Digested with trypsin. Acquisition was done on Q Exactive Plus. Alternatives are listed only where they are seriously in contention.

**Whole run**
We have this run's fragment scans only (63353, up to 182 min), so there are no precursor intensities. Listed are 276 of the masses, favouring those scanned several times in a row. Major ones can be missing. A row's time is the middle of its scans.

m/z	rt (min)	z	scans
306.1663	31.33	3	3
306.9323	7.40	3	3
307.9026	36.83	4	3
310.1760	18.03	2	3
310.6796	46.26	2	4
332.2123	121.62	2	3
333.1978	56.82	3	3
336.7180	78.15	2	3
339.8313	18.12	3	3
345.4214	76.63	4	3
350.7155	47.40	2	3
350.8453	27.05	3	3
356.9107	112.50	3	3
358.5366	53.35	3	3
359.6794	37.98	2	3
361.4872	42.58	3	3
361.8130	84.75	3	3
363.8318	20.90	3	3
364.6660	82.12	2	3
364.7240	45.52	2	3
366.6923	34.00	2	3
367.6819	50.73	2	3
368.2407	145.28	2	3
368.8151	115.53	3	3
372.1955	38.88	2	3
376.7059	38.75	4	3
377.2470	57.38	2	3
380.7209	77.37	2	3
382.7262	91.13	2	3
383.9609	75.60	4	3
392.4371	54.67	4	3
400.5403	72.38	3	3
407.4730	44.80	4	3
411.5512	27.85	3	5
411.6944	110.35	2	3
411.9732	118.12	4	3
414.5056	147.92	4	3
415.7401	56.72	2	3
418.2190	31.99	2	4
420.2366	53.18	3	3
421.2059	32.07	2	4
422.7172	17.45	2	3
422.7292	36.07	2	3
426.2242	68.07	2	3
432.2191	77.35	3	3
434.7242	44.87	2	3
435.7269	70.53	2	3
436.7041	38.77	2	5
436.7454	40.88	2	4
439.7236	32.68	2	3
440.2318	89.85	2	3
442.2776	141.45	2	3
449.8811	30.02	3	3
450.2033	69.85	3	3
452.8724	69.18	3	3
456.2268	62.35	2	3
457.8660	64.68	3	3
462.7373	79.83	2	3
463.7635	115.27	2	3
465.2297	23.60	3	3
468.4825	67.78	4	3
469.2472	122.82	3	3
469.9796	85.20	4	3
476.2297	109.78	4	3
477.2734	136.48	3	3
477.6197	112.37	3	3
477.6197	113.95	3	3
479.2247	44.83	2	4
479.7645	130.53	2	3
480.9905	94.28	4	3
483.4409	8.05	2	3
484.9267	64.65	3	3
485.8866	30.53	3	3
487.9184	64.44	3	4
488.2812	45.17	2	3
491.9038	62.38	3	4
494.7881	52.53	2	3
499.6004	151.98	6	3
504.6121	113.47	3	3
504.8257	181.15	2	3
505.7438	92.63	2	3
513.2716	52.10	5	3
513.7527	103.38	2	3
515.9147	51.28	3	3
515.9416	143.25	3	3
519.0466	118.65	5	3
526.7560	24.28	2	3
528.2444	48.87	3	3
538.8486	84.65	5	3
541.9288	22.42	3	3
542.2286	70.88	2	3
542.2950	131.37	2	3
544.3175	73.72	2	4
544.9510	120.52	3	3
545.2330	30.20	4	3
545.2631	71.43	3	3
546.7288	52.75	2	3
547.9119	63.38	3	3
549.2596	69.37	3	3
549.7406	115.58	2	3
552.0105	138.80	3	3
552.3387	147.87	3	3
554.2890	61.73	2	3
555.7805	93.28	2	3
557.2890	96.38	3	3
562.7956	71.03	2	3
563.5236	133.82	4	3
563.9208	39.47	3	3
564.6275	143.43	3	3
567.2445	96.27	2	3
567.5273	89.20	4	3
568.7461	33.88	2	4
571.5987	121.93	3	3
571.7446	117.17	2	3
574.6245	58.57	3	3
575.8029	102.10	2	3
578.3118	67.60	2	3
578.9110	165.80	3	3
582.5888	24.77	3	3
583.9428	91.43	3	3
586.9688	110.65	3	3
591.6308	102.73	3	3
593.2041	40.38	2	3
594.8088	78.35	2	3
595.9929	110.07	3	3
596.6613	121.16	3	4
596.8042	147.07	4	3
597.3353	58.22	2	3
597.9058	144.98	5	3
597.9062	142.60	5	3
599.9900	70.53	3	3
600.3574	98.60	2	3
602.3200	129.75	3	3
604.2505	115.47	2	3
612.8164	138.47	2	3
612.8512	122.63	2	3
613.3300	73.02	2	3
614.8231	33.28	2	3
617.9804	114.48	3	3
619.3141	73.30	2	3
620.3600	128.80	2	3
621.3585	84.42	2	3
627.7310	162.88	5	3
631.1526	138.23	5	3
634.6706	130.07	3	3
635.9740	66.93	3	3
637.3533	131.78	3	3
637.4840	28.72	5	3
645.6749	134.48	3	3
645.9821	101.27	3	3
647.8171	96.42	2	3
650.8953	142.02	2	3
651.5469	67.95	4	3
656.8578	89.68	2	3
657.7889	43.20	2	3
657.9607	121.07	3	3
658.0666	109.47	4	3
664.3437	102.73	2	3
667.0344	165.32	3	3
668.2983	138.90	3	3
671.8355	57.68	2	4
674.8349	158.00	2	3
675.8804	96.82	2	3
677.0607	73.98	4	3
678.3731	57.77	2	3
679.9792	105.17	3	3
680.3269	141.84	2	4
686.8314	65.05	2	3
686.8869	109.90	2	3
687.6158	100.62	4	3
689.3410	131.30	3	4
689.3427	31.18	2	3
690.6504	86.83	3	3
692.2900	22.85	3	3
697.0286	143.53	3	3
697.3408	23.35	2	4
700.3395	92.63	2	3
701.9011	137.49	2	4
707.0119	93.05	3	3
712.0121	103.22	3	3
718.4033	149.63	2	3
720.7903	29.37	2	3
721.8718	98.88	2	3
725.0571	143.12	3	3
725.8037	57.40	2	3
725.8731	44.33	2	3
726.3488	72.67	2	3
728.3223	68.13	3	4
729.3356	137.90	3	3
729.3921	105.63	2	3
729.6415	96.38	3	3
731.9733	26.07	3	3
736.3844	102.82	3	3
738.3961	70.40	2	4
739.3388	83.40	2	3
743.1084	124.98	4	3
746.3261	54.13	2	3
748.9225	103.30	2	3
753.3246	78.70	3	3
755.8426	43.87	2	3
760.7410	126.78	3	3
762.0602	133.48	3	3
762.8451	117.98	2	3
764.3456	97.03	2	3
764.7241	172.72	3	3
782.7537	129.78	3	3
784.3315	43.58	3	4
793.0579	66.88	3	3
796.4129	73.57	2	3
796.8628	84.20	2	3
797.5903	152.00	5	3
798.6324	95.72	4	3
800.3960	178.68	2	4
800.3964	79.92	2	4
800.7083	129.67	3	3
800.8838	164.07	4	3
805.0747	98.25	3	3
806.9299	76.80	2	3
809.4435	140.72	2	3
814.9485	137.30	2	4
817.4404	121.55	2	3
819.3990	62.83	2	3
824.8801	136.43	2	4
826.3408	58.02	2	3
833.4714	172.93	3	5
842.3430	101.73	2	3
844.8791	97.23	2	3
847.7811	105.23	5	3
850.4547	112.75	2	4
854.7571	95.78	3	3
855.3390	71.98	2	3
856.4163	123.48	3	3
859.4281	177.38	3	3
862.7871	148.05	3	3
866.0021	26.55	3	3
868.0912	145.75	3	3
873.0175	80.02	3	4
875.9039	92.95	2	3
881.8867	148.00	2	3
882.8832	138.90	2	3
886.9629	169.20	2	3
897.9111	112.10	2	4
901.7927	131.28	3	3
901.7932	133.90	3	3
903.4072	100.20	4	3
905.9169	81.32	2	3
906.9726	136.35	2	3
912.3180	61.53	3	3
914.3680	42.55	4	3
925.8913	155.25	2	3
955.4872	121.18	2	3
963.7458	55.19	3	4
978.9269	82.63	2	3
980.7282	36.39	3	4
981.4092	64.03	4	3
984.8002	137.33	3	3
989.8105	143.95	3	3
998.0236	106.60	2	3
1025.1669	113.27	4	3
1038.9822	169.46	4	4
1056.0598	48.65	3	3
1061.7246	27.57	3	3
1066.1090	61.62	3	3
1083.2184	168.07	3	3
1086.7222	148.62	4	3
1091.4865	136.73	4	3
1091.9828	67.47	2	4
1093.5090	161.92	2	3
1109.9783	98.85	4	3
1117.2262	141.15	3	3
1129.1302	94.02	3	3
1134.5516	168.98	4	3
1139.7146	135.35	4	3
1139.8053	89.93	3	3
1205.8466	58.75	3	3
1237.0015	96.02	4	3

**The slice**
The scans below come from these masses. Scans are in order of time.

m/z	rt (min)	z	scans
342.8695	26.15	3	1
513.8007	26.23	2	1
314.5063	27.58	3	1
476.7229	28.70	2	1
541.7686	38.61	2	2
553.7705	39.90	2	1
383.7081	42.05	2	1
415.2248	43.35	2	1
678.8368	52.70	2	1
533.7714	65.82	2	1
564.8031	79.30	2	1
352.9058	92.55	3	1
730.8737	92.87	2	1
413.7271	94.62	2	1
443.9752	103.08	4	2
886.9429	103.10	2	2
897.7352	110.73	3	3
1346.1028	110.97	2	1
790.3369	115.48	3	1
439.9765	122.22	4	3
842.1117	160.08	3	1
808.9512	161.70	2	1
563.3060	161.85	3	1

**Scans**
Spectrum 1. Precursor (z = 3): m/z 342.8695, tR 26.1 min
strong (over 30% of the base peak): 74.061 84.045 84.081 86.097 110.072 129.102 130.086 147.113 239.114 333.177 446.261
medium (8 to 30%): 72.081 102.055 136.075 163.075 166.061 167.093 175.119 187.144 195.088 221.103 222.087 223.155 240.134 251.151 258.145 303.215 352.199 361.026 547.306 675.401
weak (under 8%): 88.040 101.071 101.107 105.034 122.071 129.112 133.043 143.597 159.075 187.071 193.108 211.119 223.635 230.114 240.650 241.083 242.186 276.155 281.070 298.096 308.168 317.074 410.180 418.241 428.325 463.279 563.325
Explained peaks:
147.113: y1 +K
74.061: y1++
276.155: y2 +E
333.177: y3 +G
167.093: y3++
446.261: y4 +L
223.635: y4++
547.306: y5 +T
675.401: y6 +K
463.279: y8++ +HL
239.114: b2 +TH
352.199: b3 +L
240.650: b4++ +K
129.102: y1-H2O
130.086: y1-NH3
258.145: y2-H2O
221.103: b2-H2O
563.325: b5-H2O
211.119: a2
159.075: int GE-CO
187.071: int GE
223.155: int HL-CO
242.186: int LK
251.151: int HL
84.045: imm E-H2O
84.081: imm K-NH3
86.097: imm L/I
101.107: imm K
102.055: imm E
110.072: imm H
Best candidate: THLKTLGEK
Est. probability: 99%

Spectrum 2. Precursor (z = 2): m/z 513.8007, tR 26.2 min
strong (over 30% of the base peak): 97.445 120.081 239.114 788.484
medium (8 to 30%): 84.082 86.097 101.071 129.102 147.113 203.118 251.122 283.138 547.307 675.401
Same neutral mass as scan 1, at another charge and at about the same time. Recurring here: that scan's b2, y1, y5 and y6.
Explained peaks:
147.113: y1 +K
547.307: y5
675.401: y6 +K
788.484: y7 +L
239.114: b2 +TH
129.102: y1-H2O
84.082: imm K-NH3
86.097: imm L/I
Best candidate: THLKTLGEK
Est. probability: 99%

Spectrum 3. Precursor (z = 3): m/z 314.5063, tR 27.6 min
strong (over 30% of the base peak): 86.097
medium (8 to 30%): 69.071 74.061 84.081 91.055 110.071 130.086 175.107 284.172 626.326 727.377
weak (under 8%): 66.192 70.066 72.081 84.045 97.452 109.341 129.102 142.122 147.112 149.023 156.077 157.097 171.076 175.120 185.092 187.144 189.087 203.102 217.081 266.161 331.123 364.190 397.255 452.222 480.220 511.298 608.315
Explained peaks:
147.112: y1 +K
74.061: y1++
284.172: y2 +H
397.255: y3 +L
511.298: y4 +N
626.326: y5 +D
727.377: y6 +T
364.190: y6++
129.102: y1-H2O
130.086: y1-NH3
266.161: y2-H2O
608.315: y5-H2O
187.144: a2
175.107: int TT-CO
185.092: int TT-H2O
189.087: int TD-CO
203.102: int TT
217.081: int TD
331.123: int TDN
480.220: int DNLH
84.081: imm K-NH3
86.097: imm L/I
110.071: imm H
Best candidate: ITTDNLHK
Est. probability: 99%

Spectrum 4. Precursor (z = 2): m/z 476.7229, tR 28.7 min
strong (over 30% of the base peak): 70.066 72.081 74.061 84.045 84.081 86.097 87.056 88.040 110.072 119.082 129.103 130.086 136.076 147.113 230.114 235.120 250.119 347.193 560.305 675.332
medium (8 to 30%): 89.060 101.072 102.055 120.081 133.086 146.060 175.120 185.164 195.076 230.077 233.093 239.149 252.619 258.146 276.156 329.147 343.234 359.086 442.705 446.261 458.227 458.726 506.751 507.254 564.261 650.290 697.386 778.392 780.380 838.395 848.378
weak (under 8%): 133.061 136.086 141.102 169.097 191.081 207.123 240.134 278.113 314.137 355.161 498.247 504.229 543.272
Explained peaks:
147.113: y1 +K
276.156: y2 +E
347.193: y3 +A
446.261: y4 +V
560.305: y5 +N
675.332: y6 +D
838.395: y7 +Y
278.113: b2 +NY
129.103: y1-H2O
130.086: y1-NH3
258.146: y2-H2O
543.272: y5-NH3
87.056: a1
250.119: a2
329.147: int DNV
72.081: imm V
84.045: imm E-H2O
84.081: imm K-NH3
88.040: imm D
102.055: imm E
136.076: imm Y
Best candidate: NYDNVAEK
Est. probability: 99%

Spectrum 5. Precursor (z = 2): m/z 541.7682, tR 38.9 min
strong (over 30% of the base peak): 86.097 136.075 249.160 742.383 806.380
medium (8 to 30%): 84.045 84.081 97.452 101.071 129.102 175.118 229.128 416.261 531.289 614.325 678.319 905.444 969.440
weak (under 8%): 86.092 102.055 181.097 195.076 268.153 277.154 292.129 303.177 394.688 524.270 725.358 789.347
Explained peaks:
175.118: y1 +R
303.177: y2 +Q
416.261: y3 +I
531.289: y4 +D
678.319: y5 +M(+15.99)
806.380: y6 +Q
969.440: y7 +Y
277.154: b2 +IY
614.325: y5-CH4SO
742.383: y6-CH4SO
789.347: y6-NH3
394.688: y6-H2O++
905.444: y7-CH4SO
249.160: a2
292.129: int YQ
84.045: imm Q-NH3
86.097: imm L/I
101.071: imm Q
136.075: imm Y
Best candidate: IYQM(+15.99)DIQR
Est. probability: 99%

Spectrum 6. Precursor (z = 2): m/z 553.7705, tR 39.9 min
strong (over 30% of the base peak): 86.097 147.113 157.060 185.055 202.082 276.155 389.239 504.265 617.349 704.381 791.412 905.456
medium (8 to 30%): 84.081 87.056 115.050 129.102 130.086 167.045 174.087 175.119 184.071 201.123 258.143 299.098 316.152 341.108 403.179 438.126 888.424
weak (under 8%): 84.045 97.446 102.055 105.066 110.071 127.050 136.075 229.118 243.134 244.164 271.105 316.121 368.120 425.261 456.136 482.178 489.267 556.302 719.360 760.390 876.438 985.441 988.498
Explained peaks:
147.113: y1 +K
276.155: y2 +E
389.239: y3 +I
504.265: y4 +D
617.349: y5 +I
704.381: y6 +S
791.412: y7 +S
905.456: y8 +N
202.082: b2 +SN
129.102: y1-H2O
130.086: y1-NH3
258.143: y2-H2O
888.424: y8-NH3
184.071: b2-H2O
185.055: b2-NH3
299.098: b3-NH3
174.087: a2
201.123: int SI
229.118: int ID
243.134: int IE
316.152: int SID
403.179: int SSID
84.045: imm E-H2O
84.081: imm K-NH3
86.097: imm L/I
87.056: imm N
102.055: imm E
Best candidate: SNNSSIDIEK
Est. probability: 99%

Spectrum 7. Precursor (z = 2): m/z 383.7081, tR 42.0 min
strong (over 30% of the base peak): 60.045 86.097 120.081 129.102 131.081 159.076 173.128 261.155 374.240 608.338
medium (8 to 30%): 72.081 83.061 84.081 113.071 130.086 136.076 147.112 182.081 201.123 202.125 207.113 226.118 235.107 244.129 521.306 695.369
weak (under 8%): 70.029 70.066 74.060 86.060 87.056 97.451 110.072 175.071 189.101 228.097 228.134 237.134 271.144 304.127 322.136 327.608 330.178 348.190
Explained peaks:
147.112: y1 +K
261.155: y2 +N
374.240: y3 +L
521.306: y4 +F
608.338: y5 +S
695.369: y6 +S
348.190: y6++
159.076: b2 +AS
129.102: y1-H2O
130.086: y1-NH3
244.129: y2-NH3
228.097: b3-H2O
131.081: a2
175.071: int SS
207.113: int SF-CO
228.134: int LN
235.107: int SF
304.127: int SSF-H2O
322.136: int SSF
60.045: imm S
84.081: imm K-NH3
86.097: imm L/I
87.056: imm N
120.081: imm F
Best candidate: ASSFLNK
Est. probability: 99%

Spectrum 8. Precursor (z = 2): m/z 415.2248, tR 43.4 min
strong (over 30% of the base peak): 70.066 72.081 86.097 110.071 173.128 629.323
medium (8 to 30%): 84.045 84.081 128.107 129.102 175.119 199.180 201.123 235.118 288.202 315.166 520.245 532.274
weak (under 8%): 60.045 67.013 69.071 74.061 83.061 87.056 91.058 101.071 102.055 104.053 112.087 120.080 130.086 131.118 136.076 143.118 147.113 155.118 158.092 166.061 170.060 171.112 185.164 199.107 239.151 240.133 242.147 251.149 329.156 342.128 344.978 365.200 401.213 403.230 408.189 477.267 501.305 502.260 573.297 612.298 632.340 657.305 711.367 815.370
Explained peaks:
175.119: y1 +R
403.230: y3 +LD
532.274: y4 +E
629.323: y5 +P
315.166: y5++
201.123: b2 +SL
158.092: y1-NH3
612.298: y5-NH3
60.045: a1
173.128: a2
70.066: imm P
84.045: imm E-H2O
86.097: imm L/I
102.055: imm E
112.087: imm R-NH3
Best candidate: SLPELDR
Est. probability: 40%
Next best: VTPEDLR - 20%; anything else - 40%
Different peptides fit this precursor.

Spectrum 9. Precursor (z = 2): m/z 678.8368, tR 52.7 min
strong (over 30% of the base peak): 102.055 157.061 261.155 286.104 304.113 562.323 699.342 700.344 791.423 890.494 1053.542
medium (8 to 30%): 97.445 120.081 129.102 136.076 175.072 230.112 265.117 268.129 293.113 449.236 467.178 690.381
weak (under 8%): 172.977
Explained peaks:
449.236: y4
562.323: y5 +L
690.381: y6 +Q
791.423: y7 +T
890.494: y8 +V
175.072: b2 +SS
304.113: b3 +E
467.178: b4 +Y
129.102: y1-H2O
157.061: b2-H2O
286.104: b3-H2O
230.112: int TQ
265.117: int EY-CO
293.113: int EY
102.055: imm E
136.076: imm Y
Best candidate: SSEYVTQLNSTK
Est. probability: 99%

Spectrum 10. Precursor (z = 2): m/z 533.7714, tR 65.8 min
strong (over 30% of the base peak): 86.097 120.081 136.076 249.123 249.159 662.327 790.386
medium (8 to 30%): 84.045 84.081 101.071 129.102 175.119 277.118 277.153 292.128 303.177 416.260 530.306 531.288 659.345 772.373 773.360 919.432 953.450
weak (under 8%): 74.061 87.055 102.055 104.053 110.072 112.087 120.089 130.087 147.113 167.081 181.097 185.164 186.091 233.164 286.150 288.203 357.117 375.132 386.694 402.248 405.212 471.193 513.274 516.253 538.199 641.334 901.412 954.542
Compared with scan 5, this peptide measures about 15.99 Da lighter. The peaks in common include scan 5's b2, y1, y2, y3 and y4. Moved by the same mass: that scan's y5 to 662.327, y6 to 790.386, y7 to 953.450.
Explained peaks:
175.119: y1 +R
303.177: y2 +Q
416.260: y3 +I
531.288: y4 +D
662.327: y5 +M
790.386: y6 +Q
953.450: y7 +Y
277.153: b2 +IY
405.212: b3 +Q
286.150: y2-NH3
513.274: y4-H2O
772.373: y6-H2O
773.360: y6-NH3
386.694: y6-H2O++
249.159: a2
292.128: int YQ
375.132: int QMD
538.199: int YQMD
84.045: imm Q-NH3
86.097: imm L/I
101.071: imm Q
104.053: imm M
112.087: imm R-NH3
136.076: imm Y
Best candidate: IYQMDIQR
Est. probability: 99%
Likely co-fragmented peptide: FEMEQNLR, 2+, precursor 533.75. Ions: b2 277.118, y2 288.203, y3 402.248, y4 530.306, y5 659.345, y7 919.432

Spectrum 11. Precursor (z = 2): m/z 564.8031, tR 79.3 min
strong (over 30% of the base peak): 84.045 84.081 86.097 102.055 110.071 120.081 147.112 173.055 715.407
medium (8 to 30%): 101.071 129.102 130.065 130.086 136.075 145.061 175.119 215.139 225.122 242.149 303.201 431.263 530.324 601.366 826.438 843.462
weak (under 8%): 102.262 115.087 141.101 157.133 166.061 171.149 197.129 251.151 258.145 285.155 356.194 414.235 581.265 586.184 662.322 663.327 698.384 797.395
Explained peaks: none made
Best candidate: none found

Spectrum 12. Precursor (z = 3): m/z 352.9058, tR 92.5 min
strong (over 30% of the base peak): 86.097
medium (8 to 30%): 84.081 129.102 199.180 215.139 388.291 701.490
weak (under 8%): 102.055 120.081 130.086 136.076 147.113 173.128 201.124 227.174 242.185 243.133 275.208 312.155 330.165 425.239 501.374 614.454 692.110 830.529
Explained peaks:
147.113: y1 +K
275.208: y2 +K
388.291: y3 +L
501.374: y4 +I
614.454: y5 +L
701.490: y6 +S
830.529: y7 +E
227.174: b2 +LL
129.102: y1-H2O
130.086: y1-NH3
425.239: b4-H2O
199.180: a2
173.128: int SL-CO
201.124: int SL
215.139: int LE-CO
242.185: int LK
243.133: int LE
312.155: int LES-H2O
330.165: int LES
84.081: imm K-NH3
86.097: imm L/I
102.055: imm E
Best candidate: LLESLILKK
Est. probability: 95%

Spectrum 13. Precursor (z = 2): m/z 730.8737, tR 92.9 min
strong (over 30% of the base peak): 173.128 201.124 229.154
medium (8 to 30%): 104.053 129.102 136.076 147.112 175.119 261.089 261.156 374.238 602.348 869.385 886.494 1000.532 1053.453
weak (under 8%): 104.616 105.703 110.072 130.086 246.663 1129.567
Explained peaks:
147.112: y1 +K
261.156: y2 +N
374.238: y3 +L
602.348: y5 +EV
886.494: y8 +GNI
1000.532: y9 +N
1129.567: y10 +E
201.124: b2 +SL
129.102: y1-H2O
130.086: y1-NH3
173.128: a2
261.089: int ME
104.053: imm M
Best candidate: SLMENGNIEVLNK
Est. probability: 99%

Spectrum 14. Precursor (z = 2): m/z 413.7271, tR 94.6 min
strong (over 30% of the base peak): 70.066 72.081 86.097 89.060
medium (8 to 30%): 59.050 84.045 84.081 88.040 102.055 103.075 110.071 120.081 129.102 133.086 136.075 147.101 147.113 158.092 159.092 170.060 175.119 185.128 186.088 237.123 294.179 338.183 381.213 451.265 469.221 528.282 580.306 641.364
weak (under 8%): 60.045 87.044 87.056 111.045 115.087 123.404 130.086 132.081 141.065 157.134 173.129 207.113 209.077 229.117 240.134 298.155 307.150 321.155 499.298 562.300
Explained peaks:
147.113: y1 +K
294.179: y2 +F
381.213: y3 +S
528.282: y4 +F
641.364: y5 +I
186.088: b2 +NA
129.102: y1-H2O
130.086: y1-NH3
87.056: a1
158.092: a2
60.045: imm S
84.081: imm K-NH3
86.097: imm L/I
120.081: imm F
Best candidate: NAIFSFK
Est. probability: 90%

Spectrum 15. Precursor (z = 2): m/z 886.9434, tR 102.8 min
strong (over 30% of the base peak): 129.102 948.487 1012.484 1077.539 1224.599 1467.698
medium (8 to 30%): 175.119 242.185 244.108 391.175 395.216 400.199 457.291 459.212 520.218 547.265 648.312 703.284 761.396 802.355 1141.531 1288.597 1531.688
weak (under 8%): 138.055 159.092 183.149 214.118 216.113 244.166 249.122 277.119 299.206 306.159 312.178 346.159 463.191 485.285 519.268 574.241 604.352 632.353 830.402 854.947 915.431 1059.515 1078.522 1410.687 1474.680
Explained peaks:
175.119: y1 +R
312.178: y2 +H
459.212: y3 +M(+15.99)
574.241: y4 +D
703.284: y5 +E
802.355: y6 +V
915.431: y7 +I
1012.484: y8 +P
1141.531: y9 +E
1288.597: y10 +F
1474.680: y11 +W
1531.688: y12 +G
830.402: y13++ +K
242.185: b2 +LK
299.206: b3 +G
485.285: b4 +W
632.353: b5 +F
761.396: b6 +E
395.216: y3-CH4SO
948.487: y8-CH4SO
1224.599: y10-CH4SO
1467.698: y12-CH4SO
457.291: a4
854.947: parent-CH4SO++
391.175: int GWF
519.268: int KGWF
520.218: int GWFE
159.092: imm W
Best candidate: LKGWFEPIVEDM(+15.99)HR
Est. probability: 99%

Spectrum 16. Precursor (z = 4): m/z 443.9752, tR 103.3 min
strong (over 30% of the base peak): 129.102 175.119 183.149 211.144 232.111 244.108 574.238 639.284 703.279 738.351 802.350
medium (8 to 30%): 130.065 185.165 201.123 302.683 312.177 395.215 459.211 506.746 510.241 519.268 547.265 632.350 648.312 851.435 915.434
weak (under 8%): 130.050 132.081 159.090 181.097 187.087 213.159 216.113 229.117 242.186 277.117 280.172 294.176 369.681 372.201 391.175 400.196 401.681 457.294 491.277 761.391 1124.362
The same neutral mass as scan 15, in a different charge state. Shared peaks include that scan's b6, y1, y2, y3, y4, y5, y6 and y7.
Explained peaks:
175.119: y1 +R
312.177: y2 +H
459.211: y3 +M(+15.99)
574.238: y4 +D
703.279: y5 +E
802.350: y6 +V
401.681: y6++
915.434: y7 +I
506.746: y8++ +P
242.186: b2 +LK
632.350: b5 +GWF
761.391: b6 +E
395.215: y3-CH4SO
510.241: y4-CH4SO
639.284: y5-CH4SO
738.351: y6-CH4SO
369.681: y6-CH4SO++
851.435: y7-CH4SO
372.201: b6-H2O++
391.175: int GWF
519.268: int KGWF
159.090: imm W
Best candidate: LKGWFEPIVEDM(+15.99)HR
Est. probability: 99%

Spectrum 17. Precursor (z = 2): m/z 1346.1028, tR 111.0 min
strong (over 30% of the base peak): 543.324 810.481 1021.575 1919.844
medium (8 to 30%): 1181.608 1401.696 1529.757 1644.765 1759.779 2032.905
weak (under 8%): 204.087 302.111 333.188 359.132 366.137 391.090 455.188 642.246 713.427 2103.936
Explained peaks:
333.188: y3 +GTR
543.324: y5 +PI
713.427: y7 +GI
810.481: y8 +P
1021.575: y10 +PN
1181.608: y11 +C(+57.02)
1401.696: y13 +GY
1529.757: y15 +GA
1644.765: y16 +D
1759.779: y17 +D
1919.844: y18 +C(+57.02)
2032.905: y19 +I
2103.936: y20 +A
302.111: b2 +WD
359.132: b3 +G
642.246: b6-NH3
391.090: int C(+57.02)DD
Best candidate: WDGQTAIC(+57.02)DDGAGYC(+57.02)PNPGIPIGTR
Est. probability: 99%

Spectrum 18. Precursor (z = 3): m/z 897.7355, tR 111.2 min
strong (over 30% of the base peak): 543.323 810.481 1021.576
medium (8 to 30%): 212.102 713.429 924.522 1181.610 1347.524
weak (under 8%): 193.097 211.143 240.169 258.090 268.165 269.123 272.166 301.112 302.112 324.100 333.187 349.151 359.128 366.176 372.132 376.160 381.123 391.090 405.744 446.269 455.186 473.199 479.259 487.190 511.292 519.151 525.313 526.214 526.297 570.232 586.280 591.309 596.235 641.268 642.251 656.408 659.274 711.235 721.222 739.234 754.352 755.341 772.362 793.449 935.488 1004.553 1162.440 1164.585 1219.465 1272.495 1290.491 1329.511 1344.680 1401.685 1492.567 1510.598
Same neutral mass as scan 17, at another charge and at about the same time. Shared peaks include scan 17's b2, y3, y5, y7, y8, y10, y11 and y13.
Explained peaks:
333.187: y3 +GTR
446.269: y4 +I
543.323: y5 +P
272.166: y5++
656.408: y6 +I
713.429: y7 +G
810.481: y8 +P
405.744: y8++
924.522: y9 +N
1021.576: y10 +P
511.292: y10++
1181.610: y11 +C(+57.02)
591.309: y11++
1344.680: y12 +Y
1401.685: y13 +G
302.112: b2 +WD
487.190: b4 +GQ
659.274: b6 +TA
772.362: b7 +I
1162.440: b10 +C(+57.02)DD
1219.465: b11 +G
1290.491: b12 +A
1347.524: b13 +G
1510.598: b14 +Y
525.313: y5-H2O
526.297: y5-NH3
793.449: y8-NH3
1004.553: y10-NH3
1164.585: y11-NH3
570.232: b5-H2O
641.268: b6-H2O
642.251: b6-NH3
754.352: b7-H2O
755.341: b7-NH3
1272.495: b12-H2O
1329.511: b13-H2O
1492.567: b14-H2O
211.143: int IP
212.102: int PN
258.090: int C(+57.02)P
268.165: int PGI
269.123: int NPG
301.112: int DGQ
324.100: int YC(+57.02)
349.151: int GAGY
366.176: int PNPG
372.132: int C(+57.02)PN
381.123: int GYC(+57.02)
391.090: int C(+57.02)DD
479.259: int PNPGI
Best candidate: WDGQTAIC(+57.02)DDGAGYC(+57.02)PNPGIPIGTR
Est. probability: 99%

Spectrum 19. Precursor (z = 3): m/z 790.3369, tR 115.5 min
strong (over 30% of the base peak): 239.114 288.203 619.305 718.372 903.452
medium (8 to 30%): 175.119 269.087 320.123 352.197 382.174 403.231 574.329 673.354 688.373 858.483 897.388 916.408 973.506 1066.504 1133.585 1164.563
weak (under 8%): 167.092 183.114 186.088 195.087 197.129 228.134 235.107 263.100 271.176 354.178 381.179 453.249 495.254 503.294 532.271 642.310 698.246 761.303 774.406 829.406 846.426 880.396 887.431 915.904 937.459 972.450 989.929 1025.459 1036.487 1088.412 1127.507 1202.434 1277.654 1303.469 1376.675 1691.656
Explained peaks:
175.119: y1 +R
288.203: y2 +L
403.231: y3 +D
532.271: y4 +E
619.305: y5 +S
718.372: y6 +V
846.426: y7 +Q
903.452: y8 +G
1066.504: y9 +Y
897.388: y15++
989.929: y17++ +NA
1025.459: y18++ +A
320.123: b3 +GDF
1088.412: b10
1202.434: b11 +N
271.176: y2-NH3
829.406: y7-NH3
186.088: int AN
228.134: int QV
235.107: int DF-CO
263.100: int DF
Best candidate: GDFANANNFDNTYGQVSEDLR plus a sodium ion in place of a proton (+21.982 Da), site not determined
Est. probability: 90%

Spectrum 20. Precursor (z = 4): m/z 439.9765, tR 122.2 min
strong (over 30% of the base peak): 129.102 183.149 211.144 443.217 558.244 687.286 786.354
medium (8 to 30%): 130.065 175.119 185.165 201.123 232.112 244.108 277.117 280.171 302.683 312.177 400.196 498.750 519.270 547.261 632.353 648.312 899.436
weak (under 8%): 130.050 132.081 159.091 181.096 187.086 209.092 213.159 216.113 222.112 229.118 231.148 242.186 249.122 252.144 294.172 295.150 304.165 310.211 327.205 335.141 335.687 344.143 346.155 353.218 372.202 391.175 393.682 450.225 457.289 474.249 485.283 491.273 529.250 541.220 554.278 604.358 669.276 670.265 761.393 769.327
Against scan 16, this peptide measures about 15.99 Da lighter. Recurring here: scan 16's b2, b5, b6, y1 and y2. Shifted by that mass, divided by the ion's charge: scan 16's y3 to 443.217, y4 to 558.244, y5 to 687.286, y6 to 786.354, y6++ to 393.682.
Explained peaks:
175.119: y1 +R
312.177: y2 +H
443.217: y3 +M
222.112: y3++
558.244: y4 +D
687.286: y5 +E
344.143: y5++
786.354: y6 +V
393.682: y6++
899.436: y7 +I
450.225: y7++
498.750: y8++ +P
242.186: b2 +LK
485.283: b4 +GW
632.353: b5 +F
761.393: b6 +E
295.150: y2-NH3
541.220: y4-NH3
669.276: y5-H2O
670.265: y5-NH3
335.141: y5-H2O++
769.327: y6-NH3
457.289: a4
604.358: a5
183.149: int PI-CO
185.165: int IV-CO
201.123: int VE-CO
211.144: int PI
213.159: int IV
216.113: int GW-CO
229.118: int VE
244.108: int GW
249.122: int FE-CO
277.117: int FE
310.211: int PIV
372.202: int KGW
391.175: int GWF
519.270: int KGWF
554.278: int PIVED
159.091: imm W
Best candidate: LKGWFEPIVEDMHR
Est. probability: 99%

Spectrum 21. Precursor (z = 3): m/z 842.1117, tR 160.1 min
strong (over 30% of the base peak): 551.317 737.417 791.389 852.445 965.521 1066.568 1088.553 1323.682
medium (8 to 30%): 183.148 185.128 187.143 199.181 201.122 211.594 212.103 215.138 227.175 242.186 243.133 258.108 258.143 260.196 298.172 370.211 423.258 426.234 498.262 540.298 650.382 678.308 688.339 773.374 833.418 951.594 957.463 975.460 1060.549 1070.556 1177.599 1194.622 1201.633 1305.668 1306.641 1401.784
Explained peaks:
260.196: y2 +LK
423.258: y3 +Y
551.317: y4 +Q
650.382: y5 +V
737.417: y6 +S
852.445: y7 +D
965.521: y8 +L
1066.568: y9 +T
1194.622: y10 +Q
1323.682: y11 +E
242.186: b2 +LK
791.389: b7
975.460: b9 +PS
1088.553: b10 +I
1201.633: b11 +I
1177.599: y10-NH3
1305.668: y11-H2O
1306.641: y11-NH3
773.374: b7-H2O
957.463: b9-H2O
1070.556: b10-H2O
187.143: int TL-CO
199.181: int II-CO
201.122: int SI
215.138: int TL
227.175: int II
243.133: int IE
258.108: int EQ
298.172: int PSI
540.298: int PSIIE
Best candidate: LKDFSEAPSIIEQTLDSVQYLK
Est. probability: 99%

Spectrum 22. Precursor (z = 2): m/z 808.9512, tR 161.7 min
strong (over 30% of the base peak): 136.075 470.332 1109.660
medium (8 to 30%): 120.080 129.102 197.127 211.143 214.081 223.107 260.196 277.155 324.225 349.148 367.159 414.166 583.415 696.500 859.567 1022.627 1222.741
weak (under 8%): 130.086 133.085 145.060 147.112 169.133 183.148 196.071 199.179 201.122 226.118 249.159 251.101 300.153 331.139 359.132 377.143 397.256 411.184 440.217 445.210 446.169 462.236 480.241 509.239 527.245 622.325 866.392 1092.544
Explained peaks:
147.112: y1 +K
260.196: y2 +L
470.332: y4 +PL
583.415: y5 +L
696.500: y6 +L
859.567: y7 +Y
1022.627: y8 +Y
1109.660: y9 +S
1222.741: y10 +L
145.060: b2 +GS
129.102: y1-H2O
130.086: y1-NH3
214.081: b3-H2O
377.143: b4-H2O
183.148: int LP-CO
201.122: int LS
211.143: int LP
223.107: int SY-CO
249.159: int YL-CO
251.101: int SY
277.155: int YL
324.225: int LLP
414.166: int SYY
440.217: int YYL
527.245: int YLSY
136.075: imm Y
Best candidate: GSSYLSYYLLPLLK
Est. probability: 99%

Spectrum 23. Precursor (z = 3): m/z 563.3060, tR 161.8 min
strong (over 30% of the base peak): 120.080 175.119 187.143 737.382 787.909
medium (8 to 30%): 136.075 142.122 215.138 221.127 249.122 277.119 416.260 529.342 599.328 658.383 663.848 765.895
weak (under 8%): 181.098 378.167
Explained peaks:
175.119: y1 +R
416.260: y3 +LQ
529.342: y4 +L
658.383: y5 +E
663.848: y10++
737.382: y11++ +F
787.909: y12++ +T
215.138: b2 +IT
187.143: a2
221.127: int TF-CO
249.122: int TF
120.080: imm F
136.075: imm Y
Best candidate: ITFELIYQELLQR with a sodium ion in place of a proton (+21.982 Da); the site is not settled
Est. probability: 90%

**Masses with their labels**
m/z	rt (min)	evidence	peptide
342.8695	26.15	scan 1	THLKTLGEK
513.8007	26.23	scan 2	THLKTLGEK
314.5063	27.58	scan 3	ITTDNLHK
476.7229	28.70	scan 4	NYDNVAEK
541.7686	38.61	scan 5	IYQM(+15.99)DIQR
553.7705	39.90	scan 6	SNNSSIDIEK
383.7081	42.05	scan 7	ASSFLNK
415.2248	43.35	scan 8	SLPELDR (only a guess)
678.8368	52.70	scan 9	SSEYVTQLNSTK
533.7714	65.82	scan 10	IYQMDIQR
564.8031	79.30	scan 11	unknown
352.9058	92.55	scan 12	LLESLILKK
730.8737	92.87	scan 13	SLMENGNIEVLNK
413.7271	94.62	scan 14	NAIFSFK
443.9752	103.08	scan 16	LKGWFEPIVEDM(+15.99)HR
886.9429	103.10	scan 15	LKGWFEPIVEDM(+15.99)HR
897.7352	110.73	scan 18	WDGQTAIC(+57.02)DDGAGYC(+57.02)PNPGIPIGTR
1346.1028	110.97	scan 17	WDGQTAIC(+57.02)DDGAGYC(+57.02)PNPGIPIGTR
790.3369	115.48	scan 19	GDFANANNFDNTYGQVSEDLR with a sodium ion in place of a proton (+21.982 Da); the site is not settled
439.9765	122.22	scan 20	LKGWFEPIVEDMHR
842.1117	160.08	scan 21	LKDFSEAPSIIEQTLDSVQYLK
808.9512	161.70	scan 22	GSSYLSYYLLPLLK
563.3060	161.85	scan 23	ITFELIYQELLQR, carrying a sodium ion in place of a proton (+21.982 Da) at an undetermined site